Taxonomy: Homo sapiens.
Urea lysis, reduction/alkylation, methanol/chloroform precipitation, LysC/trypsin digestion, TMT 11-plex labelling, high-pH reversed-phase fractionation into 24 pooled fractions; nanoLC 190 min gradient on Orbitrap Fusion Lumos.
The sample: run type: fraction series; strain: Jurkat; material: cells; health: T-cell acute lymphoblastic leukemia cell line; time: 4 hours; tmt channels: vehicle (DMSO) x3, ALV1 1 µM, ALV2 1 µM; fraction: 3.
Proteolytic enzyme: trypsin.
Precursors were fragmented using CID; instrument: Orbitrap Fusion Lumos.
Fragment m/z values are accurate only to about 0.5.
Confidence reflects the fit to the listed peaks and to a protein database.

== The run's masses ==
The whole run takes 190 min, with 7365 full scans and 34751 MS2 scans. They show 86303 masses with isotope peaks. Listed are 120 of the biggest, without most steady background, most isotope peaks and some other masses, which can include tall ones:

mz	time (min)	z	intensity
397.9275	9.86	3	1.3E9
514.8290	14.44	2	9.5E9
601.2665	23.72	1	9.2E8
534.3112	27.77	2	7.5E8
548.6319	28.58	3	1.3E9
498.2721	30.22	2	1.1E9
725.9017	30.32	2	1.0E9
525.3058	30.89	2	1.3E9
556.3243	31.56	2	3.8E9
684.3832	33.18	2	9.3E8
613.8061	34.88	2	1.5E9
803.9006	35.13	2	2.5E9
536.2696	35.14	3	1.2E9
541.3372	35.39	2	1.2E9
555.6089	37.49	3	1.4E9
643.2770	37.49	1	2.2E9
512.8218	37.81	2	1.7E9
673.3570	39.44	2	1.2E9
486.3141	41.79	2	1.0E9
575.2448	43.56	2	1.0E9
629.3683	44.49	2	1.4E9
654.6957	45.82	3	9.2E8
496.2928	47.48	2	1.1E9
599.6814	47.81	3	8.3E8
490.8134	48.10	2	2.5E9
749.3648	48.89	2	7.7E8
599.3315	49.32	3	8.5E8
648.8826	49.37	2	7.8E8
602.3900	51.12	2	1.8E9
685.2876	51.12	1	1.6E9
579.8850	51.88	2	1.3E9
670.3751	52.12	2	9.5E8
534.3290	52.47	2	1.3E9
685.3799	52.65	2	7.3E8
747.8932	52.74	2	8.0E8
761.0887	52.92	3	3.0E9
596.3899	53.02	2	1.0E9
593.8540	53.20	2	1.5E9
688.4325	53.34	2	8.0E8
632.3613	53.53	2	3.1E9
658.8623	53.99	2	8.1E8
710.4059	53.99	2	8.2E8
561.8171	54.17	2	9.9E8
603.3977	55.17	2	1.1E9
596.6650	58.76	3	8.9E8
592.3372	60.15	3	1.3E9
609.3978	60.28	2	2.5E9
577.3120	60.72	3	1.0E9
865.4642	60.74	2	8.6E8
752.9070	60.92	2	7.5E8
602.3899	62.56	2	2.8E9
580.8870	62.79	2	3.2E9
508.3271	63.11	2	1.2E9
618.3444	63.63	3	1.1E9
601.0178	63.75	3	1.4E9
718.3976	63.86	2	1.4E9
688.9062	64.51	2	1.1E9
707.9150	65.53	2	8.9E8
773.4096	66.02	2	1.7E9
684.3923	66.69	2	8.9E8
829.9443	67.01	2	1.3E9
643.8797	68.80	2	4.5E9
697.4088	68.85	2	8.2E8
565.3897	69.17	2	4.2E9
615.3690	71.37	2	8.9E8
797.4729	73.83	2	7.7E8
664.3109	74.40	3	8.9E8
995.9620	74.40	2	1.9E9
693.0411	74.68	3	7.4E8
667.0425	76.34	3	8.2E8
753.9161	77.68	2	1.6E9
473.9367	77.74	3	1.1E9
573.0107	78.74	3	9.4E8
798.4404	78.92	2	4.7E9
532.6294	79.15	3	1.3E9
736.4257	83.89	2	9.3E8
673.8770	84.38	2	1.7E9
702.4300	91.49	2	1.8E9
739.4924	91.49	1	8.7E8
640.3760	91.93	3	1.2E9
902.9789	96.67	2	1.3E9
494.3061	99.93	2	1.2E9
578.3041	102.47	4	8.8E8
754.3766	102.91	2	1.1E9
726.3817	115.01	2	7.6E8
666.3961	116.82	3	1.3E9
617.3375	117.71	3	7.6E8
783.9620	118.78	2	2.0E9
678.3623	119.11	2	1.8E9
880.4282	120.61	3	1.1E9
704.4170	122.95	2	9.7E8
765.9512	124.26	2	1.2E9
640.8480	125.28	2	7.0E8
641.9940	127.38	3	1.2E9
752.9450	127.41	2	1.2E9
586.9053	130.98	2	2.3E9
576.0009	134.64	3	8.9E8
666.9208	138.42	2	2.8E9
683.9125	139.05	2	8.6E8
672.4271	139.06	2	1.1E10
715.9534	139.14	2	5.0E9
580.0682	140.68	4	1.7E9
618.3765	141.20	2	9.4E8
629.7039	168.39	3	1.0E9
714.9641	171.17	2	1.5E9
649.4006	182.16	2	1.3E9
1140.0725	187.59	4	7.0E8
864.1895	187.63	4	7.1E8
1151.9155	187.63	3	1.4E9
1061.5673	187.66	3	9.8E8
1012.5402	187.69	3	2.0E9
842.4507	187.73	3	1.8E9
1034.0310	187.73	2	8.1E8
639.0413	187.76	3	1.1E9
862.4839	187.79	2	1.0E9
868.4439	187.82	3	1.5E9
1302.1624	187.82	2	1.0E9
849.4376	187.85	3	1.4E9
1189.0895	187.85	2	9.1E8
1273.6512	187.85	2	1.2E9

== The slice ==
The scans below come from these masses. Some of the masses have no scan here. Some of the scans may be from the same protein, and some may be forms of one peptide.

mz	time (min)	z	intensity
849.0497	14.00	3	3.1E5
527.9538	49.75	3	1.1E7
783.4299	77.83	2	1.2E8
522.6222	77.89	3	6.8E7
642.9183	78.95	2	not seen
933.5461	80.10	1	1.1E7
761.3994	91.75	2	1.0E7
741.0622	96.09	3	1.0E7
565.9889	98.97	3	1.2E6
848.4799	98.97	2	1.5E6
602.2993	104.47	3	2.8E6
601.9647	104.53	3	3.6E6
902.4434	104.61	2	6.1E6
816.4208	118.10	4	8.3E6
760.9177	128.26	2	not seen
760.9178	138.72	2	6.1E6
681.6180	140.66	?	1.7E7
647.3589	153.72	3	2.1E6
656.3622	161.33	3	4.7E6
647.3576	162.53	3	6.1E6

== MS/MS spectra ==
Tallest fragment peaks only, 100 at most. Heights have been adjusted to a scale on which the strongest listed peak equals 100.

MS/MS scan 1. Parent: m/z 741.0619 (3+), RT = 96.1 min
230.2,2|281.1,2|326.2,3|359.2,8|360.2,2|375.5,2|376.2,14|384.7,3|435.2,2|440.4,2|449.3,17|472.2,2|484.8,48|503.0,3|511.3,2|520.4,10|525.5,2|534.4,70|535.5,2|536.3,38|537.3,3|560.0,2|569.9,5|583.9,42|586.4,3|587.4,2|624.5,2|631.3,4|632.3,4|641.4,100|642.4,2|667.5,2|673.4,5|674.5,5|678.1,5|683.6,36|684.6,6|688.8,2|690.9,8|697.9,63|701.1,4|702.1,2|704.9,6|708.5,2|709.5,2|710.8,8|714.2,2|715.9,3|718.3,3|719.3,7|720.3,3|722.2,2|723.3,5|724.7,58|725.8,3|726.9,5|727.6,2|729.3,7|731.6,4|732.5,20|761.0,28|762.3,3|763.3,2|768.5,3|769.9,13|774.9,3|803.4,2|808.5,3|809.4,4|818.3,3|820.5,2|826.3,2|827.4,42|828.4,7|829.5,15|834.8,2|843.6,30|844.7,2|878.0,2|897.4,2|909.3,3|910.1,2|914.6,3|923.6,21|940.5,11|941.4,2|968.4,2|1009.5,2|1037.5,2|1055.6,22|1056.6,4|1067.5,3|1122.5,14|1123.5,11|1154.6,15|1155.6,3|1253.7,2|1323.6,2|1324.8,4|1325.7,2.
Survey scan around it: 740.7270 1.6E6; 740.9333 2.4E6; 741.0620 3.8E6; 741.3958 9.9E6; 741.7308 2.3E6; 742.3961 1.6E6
Fragment matches: 359.2 (y1-NH3), 360.2 (y1-NH3 M+1), 376.2 (y1), 384.7 (b6²⁺), 449.3 (b7²⁺), 484.8 (b8²⁺), 534.4 (b9²⁺), 536.3 (y2), 537.3 (y2 M+1), 583.9 (b10²⁺), 631.3 (b5), 641.4 (b11²⁺), 683.6 (y3), 684.6 (y3 M+1), 697.9 (b12²⁺), 732.5 (b13-H2O²⁺), 761.0 (b14-H2O²⁺), 768.5 (b6), 769.9 (b14²⁺), 809.4 (y5-H2O), 827.4 (y5), 828.4 (y5 M+1), 843.6 (b15²⁺), 897.4 (b7), 923.6 (b16²⁺ or y15-H2O²⁺), 940.5 (y6), 941.4 (y6 M+1), 968.4 (b8), 1037.5 (y7-H2O), 1055.6 (y7), 1056.6 (y7 M+1), 1067.5 (b9), 1154.6 (y8), 1155.6 (y8 M+1), 1253.7 (y9), 1324.8 (y10), 1325.7 (y10 M+1)
Ranking: {"(tmt)-GAVSSHEAVVDLSGFC(cam)K(tmt)": "confident, 99%"}
Source protein: Zinc finger and BTB domain-containing protein 11 (ZBTB11, O95625)

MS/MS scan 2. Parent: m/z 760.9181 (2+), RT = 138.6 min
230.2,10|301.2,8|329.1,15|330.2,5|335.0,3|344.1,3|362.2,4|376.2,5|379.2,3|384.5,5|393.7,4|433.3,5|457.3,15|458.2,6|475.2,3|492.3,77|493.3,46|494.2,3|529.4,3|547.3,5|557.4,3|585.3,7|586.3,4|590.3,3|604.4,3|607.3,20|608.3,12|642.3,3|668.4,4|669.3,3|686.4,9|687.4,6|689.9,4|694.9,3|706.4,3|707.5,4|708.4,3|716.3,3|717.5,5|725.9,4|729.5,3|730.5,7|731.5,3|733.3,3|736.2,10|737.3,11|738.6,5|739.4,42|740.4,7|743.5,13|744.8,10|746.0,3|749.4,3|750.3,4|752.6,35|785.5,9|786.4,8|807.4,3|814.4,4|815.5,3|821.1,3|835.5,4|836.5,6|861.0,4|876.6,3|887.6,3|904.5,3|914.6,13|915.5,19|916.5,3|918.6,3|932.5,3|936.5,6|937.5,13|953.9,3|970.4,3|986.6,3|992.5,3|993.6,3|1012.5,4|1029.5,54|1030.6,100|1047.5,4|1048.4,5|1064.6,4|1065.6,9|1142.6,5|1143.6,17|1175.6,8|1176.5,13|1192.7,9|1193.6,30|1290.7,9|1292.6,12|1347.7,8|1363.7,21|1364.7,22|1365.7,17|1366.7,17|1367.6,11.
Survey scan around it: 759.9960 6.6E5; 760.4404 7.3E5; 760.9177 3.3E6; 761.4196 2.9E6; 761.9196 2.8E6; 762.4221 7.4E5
Fragment matches: 301.2 (a1), 329.1 (b1), 362.2 (y3-NH3), 379.2 (y3), 457.3 (b2), 492.3 (y4), 557.4 (a3), 585.3 (b3), 590.3 (y5-NH3), 607.3 (y5), 668.4 (b4-H2O), 686.4 (b4), 785.5 (b5), 835.5 (y7), 914.6 (b6), 936.5 (y8), 1012.5 (b7-NH3), 1029.5 (b7), 1047.5 (y9-NH3), 1064.6 (y9), 1142.6 (b8), 1175.6 (y10-NH3), 1192.7 (y10)
Ranking: {"(tmt)-VQQTVQ(deam)DLFGR": "confident, 98%"}
Source protein: Stress-70 protein, mitochondrial (HSPA9, P38646)

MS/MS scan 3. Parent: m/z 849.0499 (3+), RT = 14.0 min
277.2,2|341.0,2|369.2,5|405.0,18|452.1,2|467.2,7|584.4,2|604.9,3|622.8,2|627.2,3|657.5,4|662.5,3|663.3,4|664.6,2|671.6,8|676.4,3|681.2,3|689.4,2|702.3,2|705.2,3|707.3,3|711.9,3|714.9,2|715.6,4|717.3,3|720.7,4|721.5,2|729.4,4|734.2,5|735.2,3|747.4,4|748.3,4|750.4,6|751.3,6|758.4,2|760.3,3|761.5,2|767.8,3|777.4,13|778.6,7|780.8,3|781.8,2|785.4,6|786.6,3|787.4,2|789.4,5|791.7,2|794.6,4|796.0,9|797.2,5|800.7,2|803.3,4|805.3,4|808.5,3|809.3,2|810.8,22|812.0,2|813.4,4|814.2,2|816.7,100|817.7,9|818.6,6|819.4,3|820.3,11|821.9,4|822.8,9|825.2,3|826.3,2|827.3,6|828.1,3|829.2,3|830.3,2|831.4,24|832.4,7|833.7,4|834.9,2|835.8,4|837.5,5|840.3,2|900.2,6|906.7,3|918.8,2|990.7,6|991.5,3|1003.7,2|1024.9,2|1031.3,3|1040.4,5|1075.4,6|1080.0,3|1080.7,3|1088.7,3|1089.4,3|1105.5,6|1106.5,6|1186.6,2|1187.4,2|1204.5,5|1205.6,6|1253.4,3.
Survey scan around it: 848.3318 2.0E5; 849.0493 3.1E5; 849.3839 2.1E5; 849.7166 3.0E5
Fragment matches: 584.4 (y5), 747.4 (y6), 816.7 (p-H3PO4³⁺), 820.3 (a5), 831.4 (b5-NH3), 832.4 (b5-NH3 M+1), 1105.5 (y9), 1106.5 (b9-H3PO4)
Ranking: {"(tmt)-S(ph)HAENPTASHVDNEYSQPPR": "fairly confident, 85%", "(tmt)-SHAENPT(ph)ASHVDNEYSQPPR": "doubtful, 5%"}
The fragments leave the site open.
Source protein: T-cell surface glycoprotein CD5 (CD5, P06127)

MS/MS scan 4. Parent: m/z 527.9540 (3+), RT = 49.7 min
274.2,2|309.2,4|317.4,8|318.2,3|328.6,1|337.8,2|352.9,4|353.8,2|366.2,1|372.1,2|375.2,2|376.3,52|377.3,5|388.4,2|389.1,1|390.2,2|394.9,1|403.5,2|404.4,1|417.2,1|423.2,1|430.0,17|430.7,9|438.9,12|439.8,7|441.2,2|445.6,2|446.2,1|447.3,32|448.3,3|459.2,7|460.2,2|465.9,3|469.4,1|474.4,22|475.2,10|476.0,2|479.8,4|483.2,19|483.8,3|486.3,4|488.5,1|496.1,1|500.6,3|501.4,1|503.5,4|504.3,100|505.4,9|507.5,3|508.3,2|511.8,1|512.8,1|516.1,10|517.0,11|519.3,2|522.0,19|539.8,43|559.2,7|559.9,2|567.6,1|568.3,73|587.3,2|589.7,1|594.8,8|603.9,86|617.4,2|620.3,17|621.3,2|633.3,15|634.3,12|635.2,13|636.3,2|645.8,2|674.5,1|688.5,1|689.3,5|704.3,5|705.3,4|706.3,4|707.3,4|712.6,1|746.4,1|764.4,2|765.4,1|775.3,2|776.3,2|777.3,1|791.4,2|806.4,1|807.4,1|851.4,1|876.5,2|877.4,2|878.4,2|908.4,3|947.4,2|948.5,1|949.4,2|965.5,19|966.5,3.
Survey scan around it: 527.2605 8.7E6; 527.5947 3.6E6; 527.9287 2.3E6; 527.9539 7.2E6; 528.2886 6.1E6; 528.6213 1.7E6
Fragment matches: 309.2 (y4²⁺), 337.8 (y5²⁺), 376.3 (y1), 447.3 (y2), 448.3 (y2 M+1), 474.4 (b8-H2O²⁺), 483.2 (b8²⁺), 486.3 (y3-H2O), 504.3 (y3), 505.4 (y3 M+1), 522.0 (p-H2O³⁺), 539.8 (b9²⁺), 568.3 (b10²⁺), 620.3 (b3), 621.3 (b3 M+1), 689.3 (b4-H2O), 707.3 (b4), 908.4 (b7), 947.4 (b8-H2O), 948.5 (b8-H2O M+1), 965.5 (b8), 966.5 (b8 M+1)
Ranking: {"(tmt)-M(ox)GWSGSGGLGAK(tmt)": "confident, 99%"}
Source protein: Calcium homeostasis endoplasmic reticulum protein (CHERP, Q8IWX8)

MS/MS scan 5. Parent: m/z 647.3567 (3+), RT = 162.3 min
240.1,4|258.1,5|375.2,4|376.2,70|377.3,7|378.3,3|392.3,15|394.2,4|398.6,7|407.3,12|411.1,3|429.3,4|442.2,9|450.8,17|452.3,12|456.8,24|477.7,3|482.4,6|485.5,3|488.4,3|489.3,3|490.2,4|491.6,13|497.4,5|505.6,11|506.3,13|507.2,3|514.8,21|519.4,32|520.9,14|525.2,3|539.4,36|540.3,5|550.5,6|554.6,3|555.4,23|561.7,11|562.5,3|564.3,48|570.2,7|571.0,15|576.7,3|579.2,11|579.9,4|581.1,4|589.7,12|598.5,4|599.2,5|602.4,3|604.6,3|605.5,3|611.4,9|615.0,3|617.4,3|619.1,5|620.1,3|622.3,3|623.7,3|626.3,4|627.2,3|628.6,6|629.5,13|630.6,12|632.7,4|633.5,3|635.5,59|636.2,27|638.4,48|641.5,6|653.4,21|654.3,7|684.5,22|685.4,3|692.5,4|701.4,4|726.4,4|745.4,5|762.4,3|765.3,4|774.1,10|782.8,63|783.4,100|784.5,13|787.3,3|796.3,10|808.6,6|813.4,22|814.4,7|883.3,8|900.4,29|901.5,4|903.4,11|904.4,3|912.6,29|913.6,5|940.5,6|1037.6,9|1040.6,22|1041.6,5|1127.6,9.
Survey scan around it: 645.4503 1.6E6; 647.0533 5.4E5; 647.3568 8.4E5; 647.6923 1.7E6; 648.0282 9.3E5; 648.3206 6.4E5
Fragment matches: 376.2 (y1), 377.3 (y1 M+1), 392.3 (b5²⁺), 407.3 (y4²⁺), 450.8 (y5²⁺), 456.8 (b6²⁺), 514.8 (y6²⁺), 520.9 (b7²⁺), 539.4 (y2), 540.3 (y2 M+1), 555.4 (b8-H2O²⁺), 564.3 (b8²⁺), 579.2 (y7²⁺), 635.5 (b9-H2O²⁺), 653.4 (y3), 654.3 (y3 M+1), 684.5 (b4), 701.4 (b10²⁺), 774.1 (b11-H2O²⁺), 782.8 (b11²⁺), 813.4 (y4), 814.4 (y4 M+1), 900.4 (y5), 901.5 (y5 M+1), 912.6 (b6), 913.6 (b6 M+1), 1040.6 (b7), 1041.6 (b7 M+1), 1127.6 (b8)
Ranking: {"(tmt)-LLDLVQ(deam)QSC(cam)NYK(tmt)": "confident, 98%"}
Source protein: NHP2-like protein 1 (SNU13, P55769)

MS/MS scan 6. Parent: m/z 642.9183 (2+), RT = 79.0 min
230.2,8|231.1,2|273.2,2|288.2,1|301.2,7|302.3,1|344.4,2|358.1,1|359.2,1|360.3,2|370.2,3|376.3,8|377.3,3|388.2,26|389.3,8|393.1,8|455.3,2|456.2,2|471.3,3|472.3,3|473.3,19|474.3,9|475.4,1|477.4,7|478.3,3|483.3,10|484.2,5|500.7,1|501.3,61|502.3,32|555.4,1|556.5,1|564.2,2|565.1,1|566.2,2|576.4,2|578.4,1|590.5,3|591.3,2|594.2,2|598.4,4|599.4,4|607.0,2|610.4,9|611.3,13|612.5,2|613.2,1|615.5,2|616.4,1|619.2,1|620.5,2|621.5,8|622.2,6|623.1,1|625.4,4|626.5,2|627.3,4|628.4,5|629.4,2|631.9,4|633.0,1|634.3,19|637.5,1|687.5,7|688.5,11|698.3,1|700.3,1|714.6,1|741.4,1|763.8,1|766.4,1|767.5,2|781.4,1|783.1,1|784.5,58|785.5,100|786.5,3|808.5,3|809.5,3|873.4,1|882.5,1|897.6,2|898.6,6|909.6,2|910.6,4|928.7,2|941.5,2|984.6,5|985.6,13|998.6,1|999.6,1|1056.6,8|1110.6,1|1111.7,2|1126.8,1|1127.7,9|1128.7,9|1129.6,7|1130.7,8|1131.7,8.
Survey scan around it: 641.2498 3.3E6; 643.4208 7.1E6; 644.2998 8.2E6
Fragment matches: 273.2 (a1), 301.2 (b1), 360.3 (a2), 370.2 (b2-H2O), 376.3 (y1), 388.2 (b2), 389.3 (b2 M+1), 393.1 (y5²⁺), 473.3 (a3), 477.4 (y2), 478.3 (y2 M+1), 483.3 (b3-H2O), 501.3 (b3), 590.5 (y3), 598.4 (b4), 687.5 (y4), 784.5 (y5), 808.5 (b6), 897.6 (y6), 984.6 (y7)
Ranking: {"(tmt)-ASLPPLTK(tmt)": "confident, 99%"}
Source protein: Polyhomeotic-like protein 2 (PHC2, Q8IXK0)

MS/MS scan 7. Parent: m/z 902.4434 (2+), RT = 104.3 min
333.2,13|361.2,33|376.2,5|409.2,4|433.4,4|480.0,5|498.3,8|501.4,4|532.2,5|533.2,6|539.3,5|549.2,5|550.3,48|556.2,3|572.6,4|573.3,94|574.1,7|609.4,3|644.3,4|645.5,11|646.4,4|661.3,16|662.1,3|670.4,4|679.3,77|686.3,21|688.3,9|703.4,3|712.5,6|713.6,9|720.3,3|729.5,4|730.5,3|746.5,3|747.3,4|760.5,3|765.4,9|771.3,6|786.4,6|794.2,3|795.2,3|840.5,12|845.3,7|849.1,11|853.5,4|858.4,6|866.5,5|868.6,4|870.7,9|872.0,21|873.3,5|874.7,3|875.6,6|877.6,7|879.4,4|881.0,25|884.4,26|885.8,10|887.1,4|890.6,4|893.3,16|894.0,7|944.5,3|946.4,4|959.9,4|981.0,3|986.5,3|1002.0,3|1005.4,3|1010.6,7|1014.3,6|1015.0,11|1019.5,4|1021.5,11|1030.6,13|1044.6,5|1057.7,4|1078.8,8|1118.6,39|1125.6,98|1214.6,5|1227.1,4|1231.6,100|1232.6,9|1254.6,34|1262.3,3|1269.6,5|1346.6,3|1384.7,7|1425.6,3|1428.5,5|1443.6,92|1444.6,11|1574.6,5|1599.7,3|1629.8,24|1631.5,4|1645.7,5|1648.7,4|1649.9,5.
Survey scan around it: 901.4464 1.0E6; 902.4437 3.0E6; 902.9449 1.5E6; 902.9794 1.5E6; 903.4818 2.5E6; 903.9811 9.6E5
Fragment matches: 333.2 (a1), 361.2 (b1), 532.2 (y4-H2O), 533.2 (y4-NH3), 550.3 (y4), 573.3 (b3), 661.3 (y5-H2O), 662.1 (y5-H2O M+1), 679.3 (y5), 686.3 (b4), 713.6 (y13-H2O²⁺), 765.4 (b5-H2O), 794.2 (y6), 840.5 (b6), 946.4 (y8-H2O), 1010.6 (b8), 1021.5 (y9), 1118.6 (y10), 1125.6 (b9), 1214.6 (y11-NH3), 1231.6 (y11), 1232.6 (y11 M+1), 1254.6 (b10), 1346.6 (y12), 1425.6 (y13-H2O), 1443.6 (y13), 1444.6 (y13 M+1), 1629.8 (b13)
Ranking: {"(tmt)-MPDLPGAVDEPYDR": "confident, 99%"}
Source protein: Kynurenine--oxoglutarate transaminase 1 (KYAT1, Q16773)

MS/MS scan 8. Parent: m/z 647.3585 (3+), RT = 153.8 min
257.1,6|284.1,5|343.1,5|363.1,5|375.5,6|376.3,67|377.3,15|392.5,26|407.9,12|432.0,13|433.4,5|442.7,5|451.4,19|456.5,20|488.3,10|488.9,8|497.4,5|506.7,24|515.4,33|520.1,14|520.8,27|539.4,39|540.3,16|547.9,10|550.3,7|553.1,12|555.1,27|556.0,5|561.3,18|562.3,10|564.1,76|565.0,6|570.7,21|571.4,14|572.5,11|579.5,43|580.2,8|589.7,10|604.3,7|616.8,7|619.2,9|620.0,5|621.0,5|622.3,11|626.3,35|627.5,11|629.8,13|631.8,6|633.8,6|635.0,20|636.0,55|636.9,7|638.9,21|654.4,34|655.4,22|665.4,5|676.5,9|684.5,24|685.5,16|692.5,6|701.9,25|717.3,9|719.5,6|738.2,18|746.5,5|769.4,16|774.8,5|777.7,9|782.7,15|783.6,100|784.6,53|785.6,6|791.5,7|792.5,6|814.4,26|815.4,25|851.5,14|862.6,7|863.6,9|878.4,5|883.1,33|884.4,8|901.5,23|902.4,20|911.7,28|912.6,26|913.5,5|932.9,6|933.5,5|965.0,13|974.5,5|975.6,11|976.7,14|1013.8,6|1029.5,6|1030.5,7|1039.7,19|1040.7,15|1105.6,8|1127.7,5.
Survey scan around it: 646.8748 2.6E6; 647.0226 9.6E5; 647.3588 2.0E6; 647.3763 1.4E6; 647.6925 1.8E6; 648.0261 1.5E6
The same precursor as scan 5, but 9 min earlier. A modification may sit on another residue here, which would move the fragments between the two sites. The peaks in common include scan 5's b4, b6²⁺, b8²⁺, y1, y2 and y7²⁺.
Fragment matches: 376.3 (y1), 377.3 (y1 M+1), 407.9 (y4²⁺), 451.4 (y5²⁺), 456.5 (b6²⁺), 515.4 (y6²⁺), 539.4 (y2), 540.3 (y2 M+1), 564.1 (b8²⁺), 571.4 (b3), 579.5 (y7²⁺), 635.0 (b9-H2O²⁺), 654.4 (y3), 684.5 (b4), 783.6 (b5), 784.6 (b5 M+1), 814.4 (y4), 901.5 (y5), 911.7 (b6), 1029.5 (y6), 1039.7 (b7), 1040.7 (b7 M+1)
Ranking: {"(tmt)-LLDLVQQSC(cam)N(deam)YK(tmt)": "confident, 98%"}
Source protein: NHP2-like protein 1 (SNU13, P55769)

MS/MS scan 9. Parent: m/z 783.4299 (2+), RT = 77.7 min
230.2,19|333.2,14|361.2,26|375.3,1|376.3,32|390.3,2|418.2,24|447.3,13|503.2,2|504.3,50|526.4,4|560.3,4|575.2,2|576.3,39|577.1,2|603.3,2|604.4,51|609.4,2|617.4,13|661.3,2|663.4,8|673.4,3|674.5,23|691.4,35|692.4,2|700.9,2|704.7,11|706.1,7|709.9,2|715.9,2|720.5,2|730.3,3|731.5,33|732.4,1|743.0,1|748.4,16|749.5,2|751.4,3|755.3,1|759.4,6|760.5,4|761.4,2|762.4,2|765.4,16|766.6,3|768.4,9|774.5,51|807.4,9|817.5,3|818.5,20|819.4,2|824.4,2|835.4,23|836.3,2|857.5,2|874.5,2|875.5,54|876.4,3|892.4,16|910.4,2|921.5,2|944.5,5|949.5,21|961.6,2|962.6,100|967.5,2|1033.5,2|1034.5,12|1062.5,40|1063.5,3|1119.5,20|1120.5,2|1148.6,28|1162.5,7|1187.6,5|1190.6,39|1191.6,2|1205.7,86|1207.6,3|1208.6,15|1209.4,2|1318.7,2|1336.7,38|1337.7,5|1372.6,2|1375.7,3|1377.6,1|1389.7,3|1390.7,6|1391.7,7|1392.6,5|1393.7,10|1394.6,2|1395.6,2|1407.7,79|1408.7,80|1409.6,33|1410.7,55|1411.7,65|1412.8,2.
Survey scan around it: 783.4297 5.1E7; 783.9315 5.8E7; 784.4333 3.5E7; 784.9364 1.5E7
Against scan 4, the neutral mass is about 15.99 Da lighter. Shared peaks include that scan's y1, y2 and y3. Shifted by that mass: that scan's b3 to 604.4, b4 to 691.4, b7 to 892.4, b8 to 949.5.
Fragment matches: 333.2 (a1), 361.2 (b1), 376.3 (y1), 418.2 (b2), 447.3 (y2), 504.3 (y3), 576.3 (a3), 604.4 (b3), 617.4 (y4), 663.4 (a4), 673.4 (b4-H2O), 674.5 (y5), 691.4 (b4), 692.4 (b4 M+1), 730.3 (b5-H2O), 731.5 (y6), 732.4 (y6 M+1), 748.4 (b5), 749.5 (b5 M+1), 774.5 (p-H2O²⁺), 807.4 (a6), 817.5 (b6-H2O), 818.5 (y7), 819.4 (y7 M+1), 835.4 (b6), 836.3 (b6 M+1), 857.5 (y8-H2O), 875.5 (y8), 876.4 (y8 M+1), 892.4 (b7), 944.5 (y9-H2O), 949.5 (b8), 962.6 (y9), 1034.5 (a9), 1062.5 (b9), 1063.5 (b9 M+1), 1119.5 (b10), 1120.5 (b10 M+1), 1148.6 (y10), 1162.5 (a11), 1187.6 (y11-H2O), 1190.6 (b11), 1191.6 (b11 M+1), 1205.7 (y11)
Ranking: {"(tmt)-MGWSGSGGLGAK(tmt)": "confident, 99%"}
Source protein: Calcium homeostasis endoplasmic reticulum protein (CHERP, Q8IWX8)

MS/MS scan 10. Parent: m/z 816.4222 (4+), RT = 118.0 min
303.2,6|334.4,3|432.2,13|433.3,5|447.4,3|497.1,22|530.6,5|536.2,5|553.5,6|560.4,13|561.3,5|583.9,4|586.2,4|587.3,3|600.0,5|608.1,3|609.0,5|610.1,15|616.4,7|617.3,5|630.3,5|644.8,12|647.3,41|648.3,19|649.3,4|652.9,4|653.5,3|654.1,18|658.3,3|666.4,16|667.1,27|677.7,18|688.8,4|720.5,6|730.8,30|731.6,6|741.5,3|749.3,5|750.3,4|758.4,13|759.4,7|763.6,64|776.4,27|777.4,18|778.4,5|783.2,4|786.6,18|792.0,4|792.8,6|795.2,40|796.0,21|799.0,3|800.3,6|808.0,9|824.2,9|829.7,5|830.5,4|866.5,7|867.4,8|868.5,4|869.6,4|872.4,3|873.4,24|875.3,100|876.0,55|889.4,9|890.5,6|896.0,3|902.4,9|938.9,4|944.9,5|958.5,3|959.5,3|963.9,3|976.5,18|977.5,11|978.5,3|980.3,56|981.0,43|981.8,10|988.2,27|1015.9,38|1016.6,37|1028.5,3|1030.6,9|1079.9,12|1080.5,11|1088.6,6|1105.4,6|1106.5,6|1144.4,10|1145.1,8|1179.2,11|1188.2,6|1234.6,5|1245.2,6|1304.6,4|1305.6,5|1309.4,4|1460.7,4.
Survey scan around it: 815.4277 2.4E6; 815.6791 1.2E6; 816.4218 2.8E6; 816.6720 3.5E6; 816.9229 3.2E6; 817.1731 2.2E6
Fragment matches: 303.2 (y2), 432.2 (y3), 433.3 (y3 M+1), 497.1 (b7²⁺), 560.4 (y4), 561.3 (y4 M+1), 610.1 (b9²⁺), 630.3 (y5-NH3), 647.3 (y5), 648.3 (y5 M+1), 666.4 (b10²⁺), 776.4 (y6), 795.2 (b12²⁺), 872.4 (y7-NH3), 875.3 (b13²⁺), 889.4 (y7), 890.5 (y7 M+1), 902.4 (y15²⁺), 976.5 (y8), 977.5 (y8 M+1), 980.3 (b15²⁺), 988.2 (y25³⁺), 1015.9 (b16²⁺), 1079.9 (b17²⁺), 1105.4 (y9), 1144.4 (b18²⁺), 1304.6 (y11)
Ranking: {"(tmt)-APLRPEVPEIQEC(cam)PIAQESLESQEQR": "confident, 99%"}
Source protein: Gem-associated protein 7 (GEMIN7, Q9H840)

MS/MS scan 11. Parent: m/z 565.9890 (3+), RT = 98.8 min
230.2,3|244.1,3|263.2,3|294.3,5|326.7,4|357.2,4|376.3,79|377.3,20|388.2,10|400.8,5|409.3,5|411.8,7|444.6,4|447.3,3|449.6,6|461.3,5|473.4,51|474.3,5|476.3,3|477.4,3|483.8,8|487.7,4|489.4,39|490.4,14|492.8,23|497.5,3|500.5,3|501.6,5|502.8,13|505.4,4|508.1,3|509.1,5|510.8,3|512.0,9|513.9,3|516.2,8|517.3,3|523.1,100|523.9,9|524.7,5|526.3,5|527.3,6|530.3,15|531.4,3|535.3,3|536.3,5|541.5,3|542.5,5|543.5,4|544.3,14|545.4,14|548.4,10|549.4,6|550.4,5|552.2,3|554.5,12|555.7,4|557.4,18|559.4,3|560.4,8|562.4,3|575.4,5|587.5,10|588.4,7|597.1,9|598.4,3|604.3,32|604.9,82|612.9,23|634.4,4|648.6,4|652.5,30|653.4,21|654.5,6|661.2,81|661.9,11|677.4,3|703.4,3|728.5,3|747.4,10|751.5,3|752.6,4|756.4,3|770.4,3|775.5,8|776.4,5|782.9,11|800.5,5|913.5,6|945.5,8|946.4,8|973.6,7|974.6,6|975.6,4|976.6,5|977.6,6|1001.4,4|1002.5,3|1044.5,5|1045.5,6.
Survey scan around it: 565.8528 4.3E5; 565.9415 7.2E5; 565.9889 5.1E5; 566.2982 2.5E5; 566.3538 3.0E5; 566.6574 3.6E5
Fragment matches: 376.3 (y1), 377.3 (y1 M+1), 473.4 (b6²⁺), 489.4 (y2), 523.1 (b7²⁺), 557.4 (b3-H2O), 575.4 (b3), 604.3 (b8²⁺), 652.5 (y3), 661.2 (b9²⁺), 703.4 (b4), 751.5 (y4), 945.5 (b6), 1044.5 (b7)
Ranking: {"(tmt)-C(cam)QGQLEVYLK(tmt)": "confident, 99%"}
Source protein: T-cell surface glycoprotein CD5 (CD5, P06127)

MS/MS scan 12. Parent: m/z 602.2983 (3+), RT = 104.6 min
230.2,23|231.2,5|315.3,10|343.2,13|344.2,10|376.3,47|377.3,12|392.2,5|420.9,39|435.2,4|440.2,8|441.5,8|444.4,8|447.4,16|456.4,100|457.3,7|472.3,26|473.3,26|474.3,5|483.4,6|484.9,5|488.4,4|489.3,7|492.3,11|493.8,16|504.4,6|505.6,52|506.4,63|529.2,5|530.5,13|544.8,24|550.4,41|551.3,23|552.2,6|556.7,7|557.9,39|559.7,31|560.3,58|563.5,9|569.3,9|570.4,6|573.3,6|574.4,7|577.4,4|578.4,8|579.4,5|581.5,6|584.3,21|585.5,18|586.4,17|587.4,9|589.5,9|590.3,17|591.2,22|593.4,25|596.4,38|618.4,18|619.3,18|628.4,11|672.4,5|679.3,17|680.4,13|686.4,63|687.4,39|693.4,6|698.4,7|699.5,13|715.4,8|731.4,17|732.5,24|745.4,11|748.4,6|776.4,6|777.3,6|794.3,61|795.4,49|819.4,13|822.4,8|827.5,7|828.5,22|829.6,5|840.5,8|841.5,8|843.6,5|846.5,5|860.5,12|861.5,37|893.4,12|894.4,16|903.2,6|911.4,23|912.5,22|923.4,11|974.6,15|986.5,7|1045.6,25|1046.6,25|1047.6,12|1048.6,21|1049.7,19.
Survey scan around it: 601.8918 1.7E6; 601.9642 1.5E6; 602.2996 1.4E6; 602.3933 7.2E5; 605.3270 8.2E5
Fragment matches: 435.2 (y3-H2O), 440.2 (b2-H2O), 447.4 (y7²⁺ or b7-H2O²⁺), 456.4 (b7²⁺), 505.6 (b8²⁺), 550.4 (y4), 559.7 (y10²⁺), 563.5 (b9²⁺), 573.3 (b3), 679.3 (y5), 686.4 (b4), 776.4 (y6-H2O), 777.3 (y6-NH3), 794.3 (y6), 822.4 (b6-H2O), 840.5 (b6), 893.4 (y7), 911.4 (b7)
Ranking: {"(tmt)-MPDLPGAVDEPYDR via the M+1 peak": "confident, 99%"}
Source protein: Kynurenine--oxoglutarate transaminase 1 (KYAT1, Q16773)

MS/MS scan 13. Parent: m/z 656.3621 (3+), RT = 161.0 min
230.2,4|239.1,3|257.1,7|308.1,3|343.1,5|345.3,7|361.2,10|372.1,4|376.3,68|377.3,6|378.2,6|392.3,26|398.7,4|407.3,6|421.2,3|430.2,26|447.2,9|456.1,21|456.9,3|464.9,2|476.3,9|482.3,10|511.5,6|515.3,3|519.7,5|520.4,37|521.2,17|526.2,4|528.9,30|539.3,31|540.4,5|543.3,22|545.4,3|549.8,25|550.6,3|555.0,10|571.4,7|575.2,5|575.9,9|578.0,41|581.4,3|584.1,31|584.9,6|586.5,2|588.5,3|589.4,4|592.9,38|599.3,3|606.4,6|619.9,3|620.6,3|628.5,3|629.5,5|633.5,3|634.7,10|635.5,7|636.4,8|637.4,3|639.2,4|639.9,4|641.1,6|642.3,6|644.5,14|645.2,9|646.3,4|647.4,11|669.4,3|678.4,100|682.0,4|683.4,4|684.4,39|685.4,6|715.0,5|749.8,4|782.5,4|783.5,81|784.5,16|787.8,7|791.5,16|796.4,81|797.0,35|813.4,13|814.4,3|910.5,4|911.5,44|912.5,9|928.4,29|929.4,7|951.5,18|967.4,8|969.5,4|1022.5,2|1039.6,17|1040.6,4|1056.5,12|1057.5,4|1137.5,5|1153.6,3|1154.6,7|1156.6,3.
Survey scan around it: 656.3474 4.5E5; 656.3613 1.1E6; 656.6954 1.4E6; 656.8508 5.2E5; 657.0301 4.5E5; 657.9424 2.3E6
Against scan 8, this peptide measures about 27.01 Da heavier. Recurring here: that scan's b3, b4, b5, b6, b7, y1 and y2. Shifted by that mass, divided by the ion's charge: that scan's b8²⁺ to 578.0, y5 to 928.4, y6 to 1056.5, y6²⁺ to 528.9, y7²⁺ to 592.9.
Fragment matches: 376.3 (y1), 377.3 (y1 M+1), 392.3 (b5²⁺), 447.2 (b6-H2O²⁺), 520.4 (b7²⁺), 528.9 (y6²⁺), 539.3 (y2), 540.4 (y2 M+1), 543.3 (a3), 571.4 (b3), 578.0 (b8²⁺), 592.9 (y7²⁺), 684.4 (b4), 685.4 (b4 M+1), 783.5 (b5), 784.5 (b5 M+1), 796.4 (b11²⁺), 813.4 (y4), 814.4 (y4 M+1), 910.5 (y5-H2O), 911.5 (b6), 912.5 (b6 M+1), 928.4 (y5), 929.4 (y5 M+1), 1039.6 (b7), 1040.6 (b7 M+1), 1056.5 (y6), 1057.5 (y6 M+1), 1154.6 (b8)
Ranking: {"(tmt)-LLDLVQQS(fo)C(cam)NYK(tmt)": "fairly confident, 90%"}
Source protein: NHP2-like protein 1 (SNU13, P55769)

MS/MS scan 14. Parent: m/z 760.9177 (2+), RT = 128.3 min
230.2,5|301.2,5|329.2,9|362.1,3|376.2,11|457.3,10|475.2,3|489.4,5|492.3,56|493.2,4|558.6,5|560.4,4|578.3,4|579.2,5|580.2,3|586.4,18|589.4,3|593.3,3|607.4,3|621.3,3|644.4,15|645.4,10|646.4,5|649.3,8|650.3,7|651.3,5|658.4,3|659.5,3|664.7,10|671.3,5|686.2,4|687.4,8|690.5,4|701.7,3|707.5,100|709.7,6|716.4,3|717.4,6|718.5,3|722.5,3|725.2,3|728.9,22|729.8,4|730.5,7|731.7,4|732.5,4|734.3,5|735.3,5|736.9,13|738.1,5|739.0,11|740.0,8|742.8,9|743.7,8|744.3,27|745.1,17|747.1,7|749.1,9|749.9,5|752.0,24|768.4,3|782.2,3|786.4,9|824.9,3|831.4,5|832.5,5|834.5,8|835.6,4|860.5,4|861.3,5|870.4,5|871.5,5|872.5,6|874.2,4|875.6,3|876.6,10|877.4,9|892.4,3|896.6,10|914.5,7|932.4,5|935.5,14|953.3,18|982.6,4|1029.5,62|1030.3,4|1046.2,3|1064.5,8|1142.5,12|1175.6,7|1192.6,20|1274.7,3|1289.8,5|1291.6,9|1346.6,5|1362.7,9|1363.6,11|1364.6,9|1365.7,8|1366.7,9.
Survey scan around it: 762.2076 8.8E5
The same precursor as scan 2, but 10 min earlier. A modification may sit on another residue here, which would move the fragments between the two sites. The peaks in common include scan 2's b2, b6, b7, b8, y4, y5, y9 and y10.
Fragment matches: 301.2 (a1), 329.2 (b1), 362.1 (y3-NH3), 457.3 (b2), 475.2 (y4-NH3), 492.3 (y4), 493.2 (y4 M+1), 586.4 (b3), 607.4 (y5), 687.4 (b4), 717.4 (y6-H2O), 718.5 (y6-H2O M+1), 735.3 (y6), 752.0 (p-H2O²⁺), 768.4 (b5-H2O), 786.4 (b5), 834.5 (y7), 835.6 (y7 M+1), 896.6 (b6-H2O), 914.5 (b6), 935.5 (y8), 1029.5 (b7), 1064.5 (y9), 1142.5 (b8), 1175.6 (y10-NH3), 1192.6 (y10), 1289.8 (b9), 1346.6 (b10)
Ranking: {"(tmt)-VQQ(deam)TVQDLFGR": "confident, 99%"}
Source protein: Stress-70 protein, mitochondrial (HSPA9, P38646)

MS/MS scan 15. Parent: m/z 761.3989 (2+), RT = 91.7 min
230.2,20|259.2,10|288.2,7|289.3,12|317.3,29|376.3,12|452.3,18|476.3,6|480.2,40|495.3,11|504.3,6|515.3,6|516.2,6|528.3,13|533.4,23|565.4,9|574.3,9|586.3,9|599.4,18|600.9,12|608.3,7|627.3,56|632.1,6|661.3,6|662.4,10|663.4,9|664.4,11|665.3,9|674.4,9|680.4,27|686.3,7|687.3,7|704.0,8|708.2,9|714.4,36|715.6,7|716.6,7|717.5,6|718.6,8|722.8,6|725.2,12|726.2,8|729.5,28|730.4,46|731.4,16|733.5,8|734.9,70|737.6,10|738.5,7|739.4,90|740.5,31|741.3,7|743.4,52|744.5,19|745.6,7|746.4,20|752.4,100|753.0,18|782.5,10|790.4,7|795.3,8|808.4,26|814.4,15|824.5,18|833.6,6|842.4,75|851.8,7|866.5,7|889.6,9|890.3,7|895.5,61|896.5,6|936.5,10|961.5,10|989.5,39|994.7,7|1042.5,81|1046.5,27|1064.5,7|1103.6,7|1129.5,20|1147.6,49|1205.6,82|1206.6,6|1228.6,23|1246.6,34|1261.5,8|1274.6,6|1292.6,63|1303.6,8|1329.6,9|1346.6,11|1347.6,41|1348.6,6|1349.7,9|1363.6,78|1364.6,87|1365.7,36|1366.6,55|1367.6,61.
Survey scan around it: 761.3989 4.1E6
Fragment matches: 259.2 (y2-NH3), 289.3 (a1), 317.3 (b1), 452.3 (a2), 476.3 (y4), 480.2 (b2), 515.3 (y5-H2O), 516.2 (y5-NH3), 533.4 (y5), 599.4 (a3), 627.3 (b3), 662.4 (y6-H2O), 680.4 (y6), 686.3 (a4), 714.4 (b4), 715.6 (b4 M+1), 752.4 (p-H2O²⁺), 790.4 (y7-H2O), 808.4 (y7), 814.4 (a5), 824.5 (b5-H2O), 842.4 (b5), 895.5 (y8), 896.5 (y8 M+1), 961.5 (a6), 989.5 (b6), 1042.5 (y9), 1046.5 (b7), 1129.5 (b8-H2O), 1147.6 (b8), 1205.6 (y10), 1206.6 (y10 M+1), 1228.6 (b9-H2O), 1246.6 (b9), 1329.6 (b10-H2O), 1347.6 (b10), 1348.6 (b10 M+1)
Ranking: {"(tmt)-SYFSQFGTVTR": "confident, 99%"}
Source protein: MKI67 FHA domain-interacting nucleolar phosphoprotein (NIFK, Q9BYG3)

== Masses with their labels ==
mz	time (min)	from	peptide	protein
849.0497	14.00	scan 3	(tmt)-S(ph)HAENPTASHVDNEYSQPPR (site uncertain)	CD5
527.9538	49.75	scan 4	(tmt)-M(ox)GWSGSGGLGAK(tmt)	CHERP
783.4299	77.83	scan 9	(tmt)-MGWSGSGGLGAK(tmt)	CHERP
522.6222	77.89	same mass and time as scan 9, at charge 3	(tmt)-MGWSGSGGLGAK(tmt)	CHERP
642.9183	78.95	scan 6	(tmt)-ASLPPLTK(tmt)	PHC2
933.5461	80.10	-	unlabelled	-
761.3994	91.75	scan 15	(tmt)-SYFSQFGTVTR	NIFK
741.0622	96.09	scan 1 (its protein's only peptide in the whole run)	(tmt)-GAVSSHEAVVDLSGFC(cam)K(tmt)	ZBTB11 (rests on one peptide)
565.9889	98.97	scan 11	(tmt)-C(cam)QGQLEVYLK(tmt)	CD5
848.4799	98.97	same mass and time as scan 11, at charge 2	(tmt)-C(cam)QGQLEVYLK(tmt)	CD5
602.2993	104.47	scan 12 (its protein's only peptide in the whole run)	(tmt)-MPDLPGAVDEPYDR via the M+1 peak	KYAT1 (rests on one peptide)
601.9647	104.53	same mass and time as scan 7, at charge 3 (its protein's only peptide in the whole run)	(tmt)-MPDLPGAVDEPYDR	KYAT1 (rests on one peptide)
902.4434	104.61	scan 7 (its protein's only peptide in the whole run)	(tmt)-MPDLPGAVDEPYDR	KYAT1 (rests on one peptide)
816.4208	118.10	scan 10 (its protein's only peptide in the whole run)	(tmt)-APLRPEVPEIQEC(cam)PIAQESLESQEQR	GEMIN7 (rests on one peptide)
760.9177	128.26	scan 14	(tmt)-VQQ(deam)TVQDLFGR	HSPA9
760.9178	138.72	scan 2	(tmt)-VQQTVQ(deam)DLFGR	HSPA9
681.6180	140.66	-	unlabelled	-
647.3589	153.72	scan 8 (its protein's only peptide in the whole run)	(tmt)-LLDLVQQSC(cam)N(deam)YK(tmt)	SNU13 (rests on one peptide)
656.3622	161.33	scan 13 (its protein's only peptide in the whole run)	(tmt)-LLDLVQQS(fo)C(cam)NYK(tmt)	SNU13 (rests on one peptide)
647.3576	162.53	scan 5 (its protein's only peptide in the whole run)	(tmt)-LLDLVQ(deam)QSC(cam)NYK(tmt)	SNU13 (rests on one peptide)

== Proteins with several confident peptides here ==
- Scans 3 and 11: 2 peptides of T-cell surface glycoprotein CD5 (CD5, P06127). These scans cover residues 44-53 and 439-458 of its 495 residues.